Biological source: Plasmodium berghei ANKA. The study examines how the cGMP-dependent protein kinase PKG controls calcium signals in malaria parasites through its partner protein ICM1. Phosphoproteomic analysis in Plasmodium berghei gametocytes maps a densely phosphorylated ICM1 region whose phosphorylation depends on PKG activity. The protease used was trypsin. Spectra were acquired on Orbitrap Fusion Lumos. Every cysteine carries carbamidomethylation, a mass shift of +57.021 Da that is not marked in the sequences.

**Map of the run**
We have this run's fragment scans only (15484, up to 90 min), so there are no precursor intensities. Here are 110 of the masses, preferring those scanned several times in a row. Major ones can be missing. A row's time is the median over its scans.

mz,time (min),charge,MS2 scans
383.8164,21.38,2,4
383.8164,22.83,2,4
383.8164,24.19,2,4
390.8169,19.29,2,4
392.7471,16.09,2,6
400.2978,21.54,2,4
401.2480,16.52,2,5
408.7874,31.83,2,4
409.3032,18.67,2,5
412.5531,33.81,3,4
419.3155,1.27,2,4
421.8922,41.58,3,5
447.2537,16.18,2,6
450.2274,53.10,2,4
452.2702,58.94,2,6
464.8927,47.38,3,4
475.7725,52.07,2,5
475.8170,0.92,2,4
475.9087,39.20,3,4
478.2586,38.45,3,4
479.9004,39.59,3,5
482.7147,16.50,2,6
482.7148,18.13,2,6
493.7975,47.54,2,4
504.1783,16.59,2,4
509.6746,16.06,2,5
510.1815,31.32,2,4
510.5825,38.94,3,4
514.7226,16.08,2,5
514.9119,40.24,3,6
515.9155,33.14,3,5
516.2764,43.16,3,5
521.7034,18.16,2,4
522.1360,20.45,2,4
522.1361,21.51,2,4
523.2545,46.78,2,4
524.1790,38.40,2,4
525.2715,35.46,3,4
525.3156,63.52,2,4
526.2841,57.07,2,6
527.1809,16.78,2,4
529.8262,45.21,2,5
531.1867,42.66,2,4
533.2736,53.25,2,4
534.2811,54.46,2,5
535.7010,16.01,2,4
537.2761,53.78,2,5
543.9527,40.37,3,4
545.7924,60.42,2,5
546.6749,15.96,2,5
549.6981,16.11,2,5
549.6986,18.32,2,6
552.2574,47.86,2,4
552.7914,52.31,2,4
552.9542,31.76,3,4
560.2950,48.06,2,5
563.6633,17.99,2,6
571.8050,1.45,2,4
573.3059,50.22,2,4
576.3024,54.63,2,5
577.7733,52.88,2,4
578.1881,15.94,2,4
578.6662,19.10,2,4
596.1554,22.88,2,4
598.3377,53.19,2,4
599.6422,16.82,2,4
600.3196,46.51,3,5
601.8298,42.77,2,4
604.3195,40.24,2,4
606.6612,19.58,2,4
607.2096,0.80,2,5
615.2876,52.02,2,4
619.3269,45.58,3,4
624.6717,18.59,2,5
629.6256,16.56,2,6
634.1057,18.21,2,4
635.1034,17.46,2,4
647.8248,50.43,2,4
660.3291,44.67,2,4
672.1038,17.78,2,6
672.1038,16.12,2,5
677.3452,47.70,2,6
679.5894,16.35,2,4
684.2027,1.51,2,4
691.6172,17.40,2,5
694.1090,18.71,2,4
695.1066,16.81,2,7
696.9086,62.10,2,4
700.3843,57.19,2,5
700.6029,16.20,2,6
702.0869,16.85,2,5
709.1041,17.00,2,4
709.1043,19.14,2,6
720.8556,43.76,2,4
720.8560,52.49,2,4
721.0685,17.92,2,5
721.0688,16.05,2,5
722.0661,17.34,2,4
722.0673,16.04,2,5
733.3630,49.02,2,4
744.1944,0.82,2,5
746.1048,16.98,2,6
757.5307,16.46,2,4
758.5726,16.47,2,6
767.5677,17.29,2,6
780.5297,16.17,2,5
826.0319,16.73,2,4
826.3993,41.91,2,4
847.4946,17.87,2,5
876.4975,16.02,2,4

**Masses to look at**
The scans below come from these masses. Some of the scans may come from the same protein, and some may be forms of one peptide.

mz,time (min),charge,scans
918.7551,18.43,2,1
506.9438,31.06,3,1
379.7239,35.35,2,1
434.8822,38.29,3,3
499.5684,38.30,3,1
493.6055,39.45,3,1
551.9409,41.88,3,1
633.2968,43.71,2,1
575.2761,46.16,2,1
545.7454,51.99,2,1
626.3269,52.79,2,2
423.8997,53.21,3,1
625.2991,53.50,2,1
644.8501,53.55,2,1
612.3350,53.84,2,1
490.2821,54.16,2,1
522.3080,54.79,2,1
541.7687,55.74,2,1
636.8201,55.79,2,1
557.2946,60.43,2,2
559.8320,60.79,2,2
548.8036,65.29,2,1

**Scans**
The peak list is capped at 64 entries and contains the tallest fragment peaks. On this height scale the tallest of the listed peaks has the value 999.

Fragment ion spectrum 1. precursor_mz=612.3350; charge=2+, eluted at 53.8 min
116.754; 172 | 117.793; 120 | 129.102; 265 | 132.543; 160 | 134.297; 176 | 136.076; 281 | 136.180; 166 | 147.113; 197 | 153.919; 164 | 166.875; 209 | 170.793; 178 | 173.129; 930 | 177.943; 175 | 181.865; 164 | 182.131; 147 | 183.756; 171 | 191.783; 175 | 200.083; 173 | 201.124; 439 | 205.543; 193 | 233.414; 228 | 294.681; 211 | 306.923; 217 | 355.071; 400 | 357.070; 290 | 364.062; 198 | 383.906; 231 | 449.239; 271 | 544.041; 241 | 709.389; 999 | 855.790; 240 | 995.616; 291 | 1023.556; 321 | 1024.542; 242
Likeliest peptide: SLTNVFISSQK (prob. 90%)
Source protein: RING-type E3 ubiquitin transferase (PBANKA_0704100, A0A509AMI6)
Fragment ions: 147.113: y1+, 449.239: y4+, 709.389: y6+, 1023.556: y9+, 201.124: b2+, 129.102: y1-H2O+, 173.129: a2+

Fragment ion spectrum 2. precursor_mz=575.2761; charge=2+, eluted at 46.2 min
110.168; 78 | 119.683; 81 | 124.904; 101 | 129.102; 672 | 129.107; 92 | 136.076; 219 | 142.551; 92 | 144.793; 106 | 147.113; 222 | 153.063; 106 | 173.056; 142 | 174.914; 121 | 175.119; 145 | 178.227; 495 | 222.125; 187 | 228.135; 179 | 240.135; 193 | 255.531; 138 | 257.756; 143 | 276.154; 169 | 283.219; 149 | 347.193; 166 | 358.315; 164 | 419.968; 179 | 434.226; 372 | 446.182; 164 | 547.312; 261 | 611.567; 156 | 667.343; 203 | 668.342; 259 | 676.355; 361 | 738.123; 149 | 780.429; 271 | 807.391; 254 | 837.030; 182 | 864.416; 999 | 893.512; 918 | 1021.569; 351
Likeliest peptide: GDLGMEISAEK (prob. 99%)
Source protein: Pyruvate kinase (PBANKA_1125600, A0A509AKT1)
Fragment ions: 147.113: y1+, 276.154: y2+, 347.193: y3+, 434.226: y4+, 547.312: y5+, 676.355: y6+, 807.391: y7+, 864.416: y8+, 173.056: b2+, 129.102: y1-H2O+

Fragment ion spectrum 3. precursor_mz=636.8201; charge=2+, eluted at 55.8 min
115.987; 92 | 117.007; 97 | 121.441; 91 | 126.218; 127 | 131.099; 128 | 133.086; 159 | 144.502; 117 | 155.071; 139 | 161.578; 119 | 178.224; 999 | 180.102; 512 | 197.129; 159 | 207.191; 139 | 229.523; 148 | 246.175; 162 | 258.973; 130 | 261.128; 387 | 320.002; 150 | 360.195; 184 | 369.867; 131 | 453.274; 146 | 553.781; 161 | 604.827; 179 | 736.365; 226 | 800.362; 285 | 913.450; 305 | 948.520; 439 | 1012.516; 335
Likeliest peptide: LM(+15.99)VLSM(+15.99)DLYR (prob. 90%)
Source protein: Cytoadherence linked asexual protein, putative (PBANKA_1400600, A0A509APX9)
Fragment ions: 800.362: y6+, 913.450: y7+, 1012.516: y8+, 261.128: b2+, 360.195: b3+, 736.365: y6-CH4SO+, 948.520: y8-CH4SO+, 197.129: b2-CH4SO+, 604.827: prec-CH4SO++

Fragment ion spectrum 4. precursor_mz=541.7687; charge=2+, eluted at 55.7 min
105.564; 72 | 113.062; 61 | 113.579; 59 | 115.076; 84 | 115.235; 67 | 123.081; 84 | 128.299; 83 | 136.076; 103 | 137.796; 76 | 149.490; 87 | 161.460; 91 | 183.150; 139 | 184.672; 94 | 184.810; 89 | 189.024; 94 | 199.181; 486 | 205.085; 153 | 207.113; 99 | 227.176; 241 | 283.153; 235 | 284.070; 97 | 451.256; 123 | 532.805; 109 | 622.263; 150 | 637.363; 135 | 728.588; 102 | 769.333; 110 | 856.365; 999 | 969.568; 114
Likeliest peptide: LLSFNMSDR (prob. 75%)
Source protein: Cytoadherence linked asexual protein, putative (PBANKA_1400600, A0A509APX9), if the peptide is right
Fragment ions: 622.263: y5+, 769.333: y6+, 856.365: y7+, 227.176: b2+, 199.181: a2+

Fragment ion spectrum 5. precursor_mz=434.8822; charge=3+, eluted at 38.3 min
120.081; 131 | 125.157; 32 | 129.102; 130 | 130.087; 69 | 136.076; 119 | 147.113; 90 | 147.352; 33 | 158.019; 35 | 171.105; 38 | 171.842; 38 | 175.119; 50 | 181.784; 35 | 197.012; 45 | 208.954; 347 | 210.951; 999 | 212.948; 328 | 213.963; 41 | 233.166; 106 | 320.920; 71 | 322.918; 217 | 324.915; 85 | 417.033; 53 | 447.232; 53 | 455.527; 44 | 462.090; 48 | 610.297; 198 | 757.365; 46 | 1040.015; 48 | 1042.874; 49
Likeliest peptide: no confident match

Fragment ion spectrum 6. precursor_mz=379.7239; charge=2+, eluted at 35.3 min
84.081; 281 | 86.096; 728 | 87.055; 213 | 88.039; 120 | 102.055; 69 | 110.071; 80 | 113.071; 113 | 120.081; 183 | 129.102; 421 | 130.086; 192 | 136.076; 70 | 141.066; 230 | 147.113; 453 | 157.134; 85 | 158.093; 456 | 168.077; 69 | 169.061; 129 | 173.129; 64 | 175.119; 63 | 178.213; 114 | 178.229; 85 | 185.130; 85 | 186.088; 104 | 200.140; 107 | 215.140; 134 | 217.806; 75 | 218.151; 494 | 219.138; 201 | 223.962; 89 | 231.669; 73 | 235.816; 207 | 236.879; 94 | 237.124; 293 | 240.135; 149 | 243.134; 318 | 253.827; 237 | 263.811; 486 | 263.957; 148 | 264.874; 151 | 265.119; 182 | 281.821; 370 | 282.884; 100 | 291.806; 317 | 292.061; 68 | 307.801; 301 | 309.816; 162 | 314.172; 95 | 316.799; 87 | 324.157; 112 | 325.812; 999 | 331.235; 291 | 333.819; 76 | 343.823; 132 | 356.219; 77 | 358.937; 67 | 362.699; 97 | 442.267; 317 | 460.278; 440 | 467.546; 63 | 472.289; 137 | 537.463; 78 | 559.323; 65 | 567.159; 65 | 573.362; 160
Likeliest peptide: NAIELAK (prob. 95%)
Source protein: Pyruvate kinase (PBANKA_1125600, A0A509AKT1)
Fragment ions: 147.113: y1+, 218.151: y2+, 331.235: y3+, 460.278: y4+, 573.362: y5+, 186.088: b2+, 129.102: y1-H2O+, 130.086: y1-NH3+, 200.140: y2-H2O+, 442.267: y4-H2O+, 168.077: b2-H2O+, 169.061: b2-NH3+, 87.055: a1+, 158.093: a2+, 314.172: internal AIE, 356.219: internal IEL, 84.081: imm. K-NH3, 86.096: imm. L/I, 102.055: imm. E

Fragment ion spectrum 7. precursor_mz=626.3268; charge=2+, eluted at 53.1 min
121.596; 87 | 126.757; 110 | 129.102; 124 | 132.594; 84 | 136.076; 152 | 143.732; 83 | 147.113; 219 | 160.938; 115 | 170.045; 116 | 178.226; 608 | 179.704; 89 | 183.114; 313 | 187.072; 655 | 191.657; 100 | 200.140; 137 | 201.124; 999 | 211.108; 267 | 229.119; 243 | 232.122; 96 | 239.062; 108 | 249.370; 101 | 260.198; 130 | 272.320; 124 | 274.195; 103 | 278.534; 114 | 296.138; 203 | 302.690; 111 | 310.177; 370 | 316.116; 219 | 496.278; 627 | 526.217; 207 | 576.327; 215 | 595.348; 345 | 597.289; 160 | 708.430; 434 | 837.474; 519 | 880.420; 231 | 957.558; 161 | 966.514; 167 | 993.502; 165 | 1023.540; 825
Likeliest peptide: EVGEELVSVYK (prob. 99%)
Source protein: Cytoadherence linked asexual protein, putative (PBANKA_1400600, A0A509APX9)
Fragment ions: 147.113: y1+, 310.177: y2+, 496.278: y4+, 595.348: y5+, 708.430: y6+, 837.474: y7+, 966.514: y8+, 1023.540: y9+, 229.119: b2+, 129.102: y1-H2O+, 211.108: b2-H2O+, 526.217: b5-H2O+, 201.124: a2+, 187.072: internal GE, 316.116: internal GEE, 136.076: imm. Y

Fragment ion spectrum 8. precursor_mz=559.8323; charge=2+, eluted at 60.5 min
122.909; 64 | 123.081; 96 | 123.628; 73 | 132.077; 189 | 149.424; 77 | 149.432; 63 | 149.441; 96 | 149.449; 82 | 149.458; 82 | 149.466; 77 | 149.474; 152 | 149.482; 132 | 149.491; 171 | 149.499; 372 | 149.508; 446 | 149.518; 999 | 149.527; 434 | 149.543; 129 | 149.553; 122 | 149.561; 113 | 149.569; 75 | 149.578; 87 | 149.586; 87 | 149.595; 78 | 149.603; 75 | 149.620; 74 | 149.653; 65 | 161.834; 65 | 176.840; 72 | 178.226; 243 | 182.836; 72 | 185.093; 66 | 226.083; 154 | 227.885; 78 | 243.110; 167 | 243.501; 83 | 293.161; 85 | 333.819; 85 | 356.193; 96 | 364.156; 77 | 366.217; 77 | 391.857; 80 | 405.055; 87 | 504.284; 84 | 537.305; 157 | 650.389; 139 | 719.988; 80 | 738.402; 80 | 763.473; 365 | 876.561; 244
Likeliest peptide: NQIILNYLK (prob. 99%)
Source protein: Importin N-terminal domain-containing protein (PBANKA_1012600, A0A509AMS1)
Fragment ions: 537.305: y4+, 650.389: y5+, 763.473: y6+, 876.561: y7+, 243.110: b2+, 356.193: b3+, 226.083: b2-NH3+

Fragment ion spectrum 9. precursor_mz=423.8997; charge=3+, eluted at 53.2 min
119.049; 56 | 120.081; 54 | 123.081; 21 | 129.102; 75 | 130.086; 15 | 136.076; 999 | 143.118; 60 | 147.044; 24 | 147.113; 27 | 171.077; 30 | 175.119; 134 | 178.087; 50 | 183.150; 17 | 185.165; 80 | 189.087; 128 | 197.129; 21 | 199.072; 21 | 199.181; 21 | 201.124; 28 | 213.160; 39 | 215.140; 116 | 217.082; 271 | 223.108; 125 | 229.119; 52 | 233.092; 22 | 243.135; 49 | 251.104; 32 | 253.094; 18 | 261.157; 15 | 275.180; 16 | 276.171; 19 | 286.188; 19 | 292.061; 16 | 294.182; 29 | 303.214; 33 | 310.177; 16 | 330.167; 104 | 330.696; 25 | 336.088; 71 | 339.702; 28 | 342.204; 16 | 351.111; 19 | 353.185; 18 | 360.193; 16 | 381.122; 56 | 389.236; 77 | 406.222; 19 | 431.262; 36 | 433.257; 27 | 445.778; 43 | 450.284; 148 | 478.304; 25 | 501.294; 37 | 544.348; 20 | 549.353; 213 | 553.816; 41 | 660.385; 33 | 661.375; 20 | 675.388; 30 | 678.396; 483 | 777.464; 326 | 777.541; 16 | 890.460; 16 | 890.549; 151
Likeliest peptide: YSELVEVFKR (prob. 99%)
Source protein: Cytoadherence linked asexual protein, putative (PBANKA_1400600, A0A509APX9)
Fragment ions: 175.119: y1+, 303.214: y2+, 450.284: y3+, 549.353: y4+, 275.180: y4++, 678.396: y5+, 339.702: y5++, 777.464: y6+, 389.236: y6++, 890.549: y7+, 445.778: y7++, 553.816: y9++, 251.104: b2+, 286.188: y2-NH3+, 433.257: y3-NH3+, 660.385: y5-H2O+, 661.375: y5-NH3+, 330.696: y5-H2O++, 501.294: y8-H2O++, 233.092: b2-H2O+, 223.108: a2+, 185.165: internal LV-CO, 189.087: internal SE-CO, 199.072: internal SE-H2O, 201.124: internal VE-CO, 213.160: internal LV, 215.140: internal EL-CO, 217.082: internal SE, 229.119: internal VE, 243.135: internal EL, 276.171: internal FK, 330.167: internal SEL, 342.204: internal ELV, 120.081: imm. F, 136.076: imm. Y

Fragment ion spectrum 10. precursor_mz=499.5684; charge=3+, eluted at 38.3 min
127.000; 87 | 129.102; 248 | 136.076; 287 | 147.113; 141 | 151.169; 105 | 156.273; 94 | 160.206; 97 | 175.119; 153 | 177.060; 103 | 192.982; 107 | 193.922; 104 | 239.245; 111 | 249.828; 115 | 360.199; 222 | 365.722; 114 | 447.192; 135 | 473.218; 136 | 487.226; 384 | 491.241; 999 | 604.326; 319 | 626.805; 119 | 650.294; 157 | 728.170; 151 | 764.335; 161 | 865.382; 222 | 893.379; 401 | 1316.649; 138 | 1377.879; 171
Likeliest peptide: SRNEYNEIMNAR (prob. 99%)
Source protein: Cytoadherence linked asexual protein, putative (PBANKA_1400600, A0A509APX9)
Fragment ions: 175.119: y1+, 360.199: y3+, 491.241: y4+, 604.326: y5+, 487.226: b4+, 650.294: b5+, 764.335: b6+, 893.379: b7+, 447.192: b7++, 865.382: a7+, 136.076: imm. Y

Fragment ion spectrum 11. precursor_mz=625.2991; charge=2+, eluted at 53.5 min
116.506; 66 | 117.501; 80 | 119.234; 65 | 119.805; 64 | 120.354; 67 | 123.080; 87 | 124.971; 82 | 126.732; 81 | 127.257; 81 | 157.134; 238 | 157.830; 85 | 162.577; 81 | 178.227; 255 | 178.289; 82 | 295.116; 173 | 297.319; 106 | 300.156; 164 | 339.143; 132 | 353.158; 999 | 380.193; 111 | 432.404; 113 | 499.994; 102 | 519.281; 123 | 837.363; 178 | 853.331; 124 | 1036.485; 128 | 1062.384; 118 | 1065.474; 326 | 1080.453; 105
Likeliest peptide: ALDLMCNVEGK (prob. 90%)
Source protein: Cytoadherence linked asexual protein, putative (PBANKA_1400600, A0A509APX9)
Fragment ions: 837.363: y7+, 1065.474: y9+, 300.156: b3+, 157.134: a2+

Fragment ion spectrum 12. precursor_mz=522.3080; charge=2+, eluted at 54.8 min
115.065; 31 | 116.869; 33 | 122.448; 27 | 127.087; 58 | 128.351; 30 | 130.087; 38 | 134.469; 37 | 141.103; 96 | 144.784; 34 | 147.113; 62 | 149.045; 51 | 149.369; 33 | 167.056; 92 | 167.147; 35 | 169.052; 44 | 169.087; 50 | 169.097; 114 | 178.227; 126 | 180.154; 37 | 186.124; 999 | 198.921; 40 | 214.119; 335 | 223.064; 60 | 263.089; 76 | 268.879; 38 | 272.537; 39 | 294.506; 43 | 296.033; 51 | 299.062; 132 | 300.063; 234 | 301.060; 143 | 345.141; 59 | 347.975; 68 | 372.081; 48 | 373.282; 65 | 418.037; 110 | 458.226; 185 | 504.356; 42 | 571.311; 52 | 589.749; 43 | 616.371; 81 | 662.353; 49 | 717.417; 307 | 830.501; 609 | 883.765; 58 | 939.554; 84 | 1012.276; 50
Likeliest peptide: NVITNELLK (prob. 99%)
Source protein: Importin N-terminal domain-containing protein (PBANKA_1012600, A0A509AMS1)
Fragment ions: 147.113: y1+, 373.282: y3+, 616.371: y5+, 717.417: y6+, 830.501: y7+, 214.119: b2+, 130.087: y1-NH3+, 186.124: a2+, 345.141: internal TNE, 458.226: internal ITNE

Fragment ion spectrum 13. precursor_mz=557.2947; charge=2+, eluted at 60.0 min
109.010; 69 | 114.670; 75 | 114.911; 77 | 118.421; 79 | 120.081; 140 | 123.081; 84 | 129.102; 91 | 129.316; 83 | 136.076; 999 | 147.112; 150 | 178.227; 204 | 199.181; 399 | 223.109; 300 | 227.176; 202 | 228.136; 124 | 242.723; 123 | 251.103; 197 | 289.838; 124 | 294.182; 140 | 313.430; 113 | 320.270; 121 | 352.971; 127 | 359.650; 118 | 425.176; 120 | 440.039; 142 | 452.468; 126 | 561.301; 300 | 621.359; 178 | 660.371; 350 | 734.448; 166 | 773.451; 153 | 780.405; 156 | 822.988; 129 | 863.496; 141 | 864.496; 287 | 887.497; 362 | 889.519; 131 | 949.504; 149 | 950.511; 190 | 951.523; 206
Relative to scan 9, the neutral mass is about 156.10 Da lighter. The peaks in common include scan 9's b2+. Moved by the same mass: scan 9's y2+ to 147.112 (y1+ here), y3+ to 294.182 (y2+ here), y6+ to 621.359 (y5+ here), y7+ to 734.448 (y6+ here).
Likeliest peptide: YSELVEVFK (prob. 99%)
Source protein: Cytoadherence linked asexual protein, putative (PBANKA_1400600, A0A509APX9)
Fragment ions: 147.112: y1+, 294.182: y2+, 621.359: y5+, 734.448: y6+, 863.496: y7+, 950.511: y8+, 251.103: b2+, 129.102: y1-H2O+, 223.109: a2+, 120.081: imm. F, 136.076: imm. Y

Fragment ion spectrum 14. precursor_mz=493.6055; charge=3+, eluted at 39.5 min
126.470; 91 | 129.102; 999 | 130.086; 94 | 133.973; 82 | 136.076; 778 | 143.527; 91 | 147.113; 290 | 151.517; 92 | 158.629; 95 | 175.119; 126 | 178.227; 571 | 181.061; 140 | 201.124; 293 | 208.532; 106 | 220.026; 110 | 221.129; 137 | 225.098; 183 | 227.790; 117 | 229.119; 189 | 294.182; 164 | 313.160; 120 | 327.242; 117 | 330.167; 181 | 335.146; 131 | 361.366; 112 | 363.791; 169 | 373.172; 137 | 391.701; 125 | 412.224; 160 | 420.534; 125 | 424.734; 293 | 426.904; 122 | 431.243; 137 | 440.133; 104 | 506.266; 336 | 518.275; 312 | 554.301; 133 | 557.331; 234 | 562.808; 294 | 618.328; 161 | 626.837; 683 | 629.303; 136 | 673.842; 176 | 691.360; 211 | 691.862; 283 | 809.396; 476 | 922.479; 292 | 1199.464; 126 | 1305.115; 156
Likeliest peptide: VKDTILYQSHFK (prob. 98%)
Source protein: RING-type E3 ubiquitin transferase (PBANKA_0704100, A0A509AMI6)
Fragment ions: 147.113: y1+, 294.182: y2+, 431.243: y3+, 518.275: y4+, 809.396: y6+, 922.479: y7+, 557.331: b5+, 129.102: y1-H2O+, 130.086: y1-NH3+, 629.303: y5-NH3+, 330.167: internal DTI, 136.076: imm. Y

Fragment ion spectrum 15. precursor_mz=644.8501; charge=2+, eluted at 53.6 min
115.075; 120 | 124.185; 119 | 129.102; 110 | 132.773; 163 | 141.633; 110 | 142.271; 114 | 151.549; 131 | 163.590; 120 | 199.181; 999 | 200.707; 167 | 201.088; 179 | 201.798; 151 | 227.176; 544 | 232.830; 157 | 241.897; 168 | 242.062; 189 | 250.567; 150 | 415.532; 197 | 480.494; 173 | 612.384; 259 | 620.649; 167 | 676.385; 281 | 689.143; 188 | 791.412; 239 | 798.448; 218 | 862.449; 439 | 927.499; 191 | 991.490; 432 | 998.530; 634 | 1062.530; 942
Likeliest peptide: ILAEADGIM(+15.99)IAR (prob. 90%)
Source protein: Pyruvate kinase (PBANKA_1125600, A0A509AKT1)
Fragment ions: 676.385: y6+, 791.412: y7+, 862.449: y8+, 991.490: y9+, 1062.530: y10+, 227.176: b2+, 612.384: y6-CH4SO+, 798.448: y8-CH4SO+, 927.499: y9-CH4SO+, 998.530: y10-CH4SO+, 199.181: a2+, 201.088: internal AE

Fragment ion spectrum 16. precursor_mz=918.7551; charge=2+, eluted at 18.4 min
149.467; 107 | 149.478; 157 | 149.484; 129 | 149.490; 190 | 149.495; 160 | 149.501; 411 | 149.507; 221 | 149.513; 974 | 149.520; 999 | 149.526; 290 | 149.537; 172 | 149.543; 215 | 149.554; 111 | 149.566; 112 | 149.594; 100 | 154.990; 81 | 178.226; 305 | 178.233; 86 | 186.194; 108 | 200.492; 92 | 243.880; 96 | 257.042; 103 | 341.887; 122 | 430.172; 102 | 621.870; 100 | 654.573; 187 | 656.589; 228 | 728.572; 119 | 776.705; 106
Likeliest peptide: not identified

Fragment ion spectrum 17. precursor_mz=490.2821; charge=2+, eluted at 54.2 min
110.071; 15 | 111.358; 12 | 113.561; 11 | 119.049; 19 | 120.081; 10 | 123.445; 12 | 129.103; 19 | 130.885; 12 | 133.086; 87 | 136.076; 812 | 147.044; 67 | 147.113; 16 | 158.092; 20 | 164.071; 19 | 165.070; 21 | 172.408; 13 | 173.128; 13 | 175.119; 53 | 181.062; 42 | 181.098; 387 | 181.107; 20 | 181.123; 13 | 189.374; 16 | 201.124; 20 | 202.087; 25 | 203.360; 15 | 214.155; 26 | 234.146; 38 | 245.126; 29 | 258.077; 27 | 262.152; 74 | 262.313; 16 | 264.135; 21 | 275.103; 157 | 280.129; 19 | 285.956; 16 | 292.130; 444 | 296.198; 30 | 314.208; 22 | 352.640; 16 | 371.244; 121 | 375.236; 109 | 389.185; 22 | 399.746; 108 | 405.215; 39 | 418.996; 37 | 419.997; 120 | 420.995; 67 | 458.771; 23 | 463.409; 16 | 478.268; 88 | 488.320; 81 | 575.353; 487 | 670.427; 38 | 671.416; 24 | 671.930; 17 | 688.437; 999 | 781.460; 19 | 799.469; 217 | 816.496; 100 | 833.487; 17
Likeliest peptide: YQLSLISR (prob. 99%)
Source protein: Cytoadherence linked asexual protein, putative (PBANKA_1400600, A0A509APX9)
Fragment ions: 175.119: y1+, 262.152: y2+, 375.236: y3+, 488.320: y4+, 575.353: y5+, 688.437: y6+, 816.496: y7+, 292.130: b2+, 405.215: b3+, 158.092: y1-NH3+, 245.126: y2-NH3+, 670.427: y6-H2O+, 671.416: y6-NH3+, 799.469: y7-NH3+, 399.746: y7-H2O++, 275.103: b2-NH3+, 264.135: a2+, 173.128: internal LS-CO, 201.124: internal LS, 296.198: internal LSL-H2O, 314.208: internal LSL, 136.076: imm. Y

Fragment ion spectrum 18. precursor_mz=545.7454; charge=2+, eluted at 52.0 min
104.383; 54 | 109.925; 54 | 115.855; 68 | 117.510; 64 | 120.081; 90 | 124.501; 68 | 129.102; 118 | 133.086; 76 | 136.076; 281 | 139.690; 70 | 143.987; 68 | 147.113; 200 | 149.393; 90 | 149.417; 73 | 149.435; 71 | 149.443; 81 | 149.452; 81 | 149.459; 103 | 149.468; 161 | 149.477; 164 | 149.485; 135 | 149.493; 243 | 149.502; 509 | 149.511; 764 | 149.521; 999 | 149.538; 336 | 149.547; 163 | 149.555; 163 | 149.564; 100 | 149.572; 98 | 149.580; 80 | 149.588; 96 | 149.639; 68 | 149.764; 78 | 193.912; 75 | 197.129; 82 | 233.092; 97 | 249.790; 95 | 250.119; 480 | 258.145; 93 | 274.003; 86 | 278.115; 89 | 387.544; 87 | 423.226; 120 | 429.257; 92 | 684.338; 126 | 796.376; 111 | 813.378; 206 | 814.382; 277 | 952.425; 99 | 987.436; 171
Likeliest peptide: NYENFFEK (prob. 95%)
Source protein: Cytoadherence linked asexual protein, putative (PBANKA_1400600, A0A509APX9)
Fragment ions: 147.113: y1+, 423.226: y3+, 684.338: y5+, 813.378: y6+, 278.115: b2+, 129.102: y1-H2O+, 258.145: y2-H2O+, 250.119: a2+, 120.081: imm. F, 136.076: imm. Y

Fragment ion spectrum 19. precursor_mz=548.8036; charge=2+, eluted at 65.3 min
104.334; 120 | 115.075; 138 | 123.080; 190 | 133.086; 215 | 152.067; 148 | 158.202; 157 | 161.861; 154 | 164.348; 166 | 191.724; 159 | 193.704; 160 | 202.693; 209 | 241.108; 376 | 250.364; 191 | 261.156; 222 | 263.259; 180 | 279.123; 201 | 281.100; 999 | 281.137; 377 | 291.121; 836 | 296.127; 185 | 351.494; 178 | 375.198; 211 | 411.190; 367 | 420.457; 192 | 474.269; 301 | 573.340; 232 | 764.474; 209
Likeliest peptide: (-17.03)-QLADLVVNNK (prob. 99%)
Source protein: RING-type E3 ubiquitin transferase (PBANKA_0704100, A0A509AMI6)
Fragment ions: 261.156: y2+, 375.198: y3+, 474.269: y4+, 573.340: y5+, 411.190: b4+

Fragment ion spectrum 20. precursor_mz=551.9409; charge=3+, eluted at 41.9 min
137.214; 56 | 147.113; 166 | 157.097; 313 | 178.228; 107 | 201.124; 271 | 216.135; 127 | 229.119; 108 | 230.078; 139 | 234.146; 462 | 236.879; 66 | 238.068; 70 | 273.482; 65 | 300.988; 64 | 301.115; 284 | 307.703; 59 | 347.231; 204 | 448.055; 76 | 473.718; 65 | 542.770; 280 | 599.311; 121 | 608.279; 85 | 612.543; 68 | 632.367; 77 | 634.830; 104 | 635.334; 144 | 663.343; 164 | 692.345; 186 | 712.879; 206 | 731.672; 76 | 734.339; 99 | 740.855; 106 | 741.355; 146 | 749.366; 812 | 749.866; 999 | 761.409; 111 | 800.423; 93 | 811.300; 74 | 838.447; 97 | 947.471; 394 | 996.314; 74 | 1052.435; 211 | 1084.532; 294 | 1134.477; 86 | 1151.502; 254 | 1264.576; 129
Likeliest peptide: GVNDALHGEEGEVISK (prob. 99%)
Source protein: Cytoadherence linked asexual protein, putative (PBANKA_1400600, A0A509APX9)
Fragment ions: 147.113: y1+, 234.146: y2+, 347.231: y3+, 632.367: y6+, 761.409: y7+, 947.471: y9+, 1084.532: y10+, 542.770: y10++, 599.311: y11++, 634.830: y12++, 692.345: y13++, 749.366: y14++, 157.097: b2+, 216.135: y2-H2O+, 740.855: y14-NH3++, 201.124: internal IS, 229.119: internal EV, 230.078: internal ND, 301.115: internal NDA, 635.334: y12++ 13C, 741.355: y14-NH3++ 13C, 749.866: y14++ 13C

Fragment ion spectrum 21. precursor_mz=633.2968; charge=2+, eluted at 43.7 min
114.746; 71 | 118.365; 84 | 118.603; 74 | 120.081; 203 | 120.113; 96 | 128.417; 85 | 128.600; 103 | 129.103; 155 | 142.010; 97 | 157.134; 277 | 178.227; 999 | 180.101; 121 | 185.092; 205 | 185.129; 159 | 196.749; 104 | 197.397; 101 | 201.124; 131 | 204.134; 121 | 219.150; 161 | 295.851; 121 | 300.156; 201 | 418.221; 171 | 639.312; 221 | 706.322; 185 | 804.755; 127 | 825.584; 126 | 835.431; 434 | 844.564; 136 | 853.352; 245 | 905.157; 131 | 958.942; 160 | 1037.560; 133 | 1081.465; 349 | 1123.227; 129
Compared with scan 11, this peptide measures about 16.00 Da heavier. Shared peaks include that scan's b3+. Shifted by that mass: scan 11's y7+ to 853.352, y9+ to 1081.465.
Likeliest peptide: ALDLM(+15.99)CNVEGK (prob. 99%)
Source protein: Cytoadherence linked asexual protein, putative (PBANKA_1400600, A0A509APX9)
Fragment ions: 204.134: y2+, 706.322: y6+, 853.352: y7+, 1081.465: y9+, 185.129: b2+, 300.156: b3+, 129.103: y1-H2O+, 157.134: a2+

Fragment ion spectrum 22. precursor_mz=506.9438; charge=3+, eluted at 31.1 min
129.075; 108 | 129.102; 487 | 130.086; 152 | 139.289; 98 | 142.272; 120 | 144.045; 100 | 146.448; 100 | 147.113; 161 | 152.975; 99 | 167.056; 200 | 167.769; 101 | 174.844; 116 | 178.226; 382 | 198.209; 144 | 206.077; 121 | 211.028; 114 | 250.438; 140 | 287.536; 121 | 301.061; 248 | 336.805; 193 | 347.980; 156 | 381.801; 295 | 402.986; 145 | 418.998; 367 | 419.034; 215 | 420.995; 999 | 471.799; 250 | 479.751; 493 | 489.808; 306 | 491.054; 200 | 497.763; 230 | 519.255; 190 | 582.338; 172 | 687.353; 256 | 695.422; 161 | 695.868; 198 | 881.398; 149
Likeliest peptide: KFNEPAHIINAHK (prob. 99%)
Source protein: Chromatin assembly factor 1 protein WD40 domain, putative (PBANKA_0203000, A0A509ADC9)
Fragment ions: 147.113: y1+, 582.338: y5+, 695.422: y6+, 695.868: y12++, 519.255: b4+, 687.353: b6+, 129.102: y1-H2O+, 130.086: y1-NH3+

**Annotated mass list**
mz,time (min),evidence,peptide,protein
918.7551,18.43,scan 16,no label,-
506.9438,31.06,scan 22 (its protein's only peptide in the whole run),KFNEPAHIINAHK,"Chromatin assembly factor 1 protein WD40 domain, putative (A0A509ADC9) (rests on one peptide)"
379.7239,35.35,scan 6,NAIELAK,Pyruvate kinase (A0A509AKT1)
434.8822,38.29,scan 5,no label,-
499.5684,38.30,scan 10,SRNEYNEIMNAR,"Cytoadherence linked asexual protein, putative (A0A509APX9)"
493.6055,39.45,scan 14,VKDTILYQSHFK,RING-type E3 ubiquitin transferase (A0A509AMI6)
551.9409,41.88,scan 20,GVNDALHGEEGEVISK,"Cytoadherence linked asexual protein, putative (A0A509APX9)"
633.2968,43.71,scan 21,ALDLM(+15.99)CNVEGK,"Cytoadherence linked asexual protein, putative (A0A509APX9)"
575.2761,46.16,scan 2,GDLGMEISAEK,Pyruvate kinase (A0A509AKT1)
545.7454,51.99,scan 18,NYENFFEK,"Cytoadherence linked asexual protein, putative (A0A509APX9)"
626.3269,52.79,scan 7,EVGEELVSVYK,"Cytoadherence linked asexual protein, putative (A0A509APX9)"
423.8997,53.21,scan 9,YSELVEVFKR,"Cytoadherence linked asexual protein, putative (A0A509APX9)"
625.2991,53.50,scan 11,ALDLMCNVEGK,"Cytoadherence linked asexual protein, putative (A0A509APX9)"
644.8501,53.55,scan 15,ILAEADGIM(+15.99)IAR,Pyruvate kinase (A0A509AKT1)
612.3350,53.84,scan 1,SLTNVFISSQK,RING-type E3 ubiquitin transferase (A0A509AMI6)
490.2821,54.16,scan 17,YQLSLISR,"Cytoadherence linked asexual protein, putative (A0A509APX9)"
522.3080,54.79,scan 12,NVITNELLK,Importin N-terminal domain-containing protein (A0A509AMS1)
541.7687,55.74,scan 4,LLSFNMSDR (uncertain),"Cytoadherence linked asexual protein, putative (A0A509APX9), if the peptide is right"
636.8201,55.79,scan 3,LM(+15.99)VLSM(+15.99)DLYR,"Cytoadherence linked asexual protein, putative (A0A509APX9)"
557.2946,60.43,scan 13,YSELVEVFK,"Cytoadherence linked asexual protein, putative (A0A509APX9)"
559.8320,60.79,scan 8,NQIILNYLK,Importin N-terminal domain-containing protein (A0A509AMS1)
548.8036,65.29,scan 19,(-17.03)-QLADLVVNNK,RING-type E3 ubiquitin transferase (A0A509AMI6)

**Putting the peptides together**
- Scans 1, 14 and 19: 3 peptides of RING-type E3 ubiquitin transferase (PBANKA_0704100, A0A509AMI6). These scans cover residues 209-218, 230-241 and 768-778 of its 1218 residues.
- Scans 2, 6 and 15: 3 peptides of Pyruvate kinase (PBANKA_1125600, A0A509AKT1). These scans cover residues 268-290 and 471-477 of its 511 residues.
- Scans 3, 7, 9, 10, 11, 13, 17, 18, 20 and 21: 9 peptides of Cytoadherence linked asexual protein, putative (PBANKA_1400600, A0A509APX9). These scans cover residues 148-157, 168-183, 263-270, 292-302, 338-345, 735-744, 850-860 and 1226-1237 of its 1296 residues. Scan 4 may belong here too.
- Scans 8 and 12: 2 peptides of Importin N-terminal domain-containing protein (PBANKA_1012600, A0A509AMS1). These scans cover residues 1094-1102 and 1510-1518 of its 1539 residues.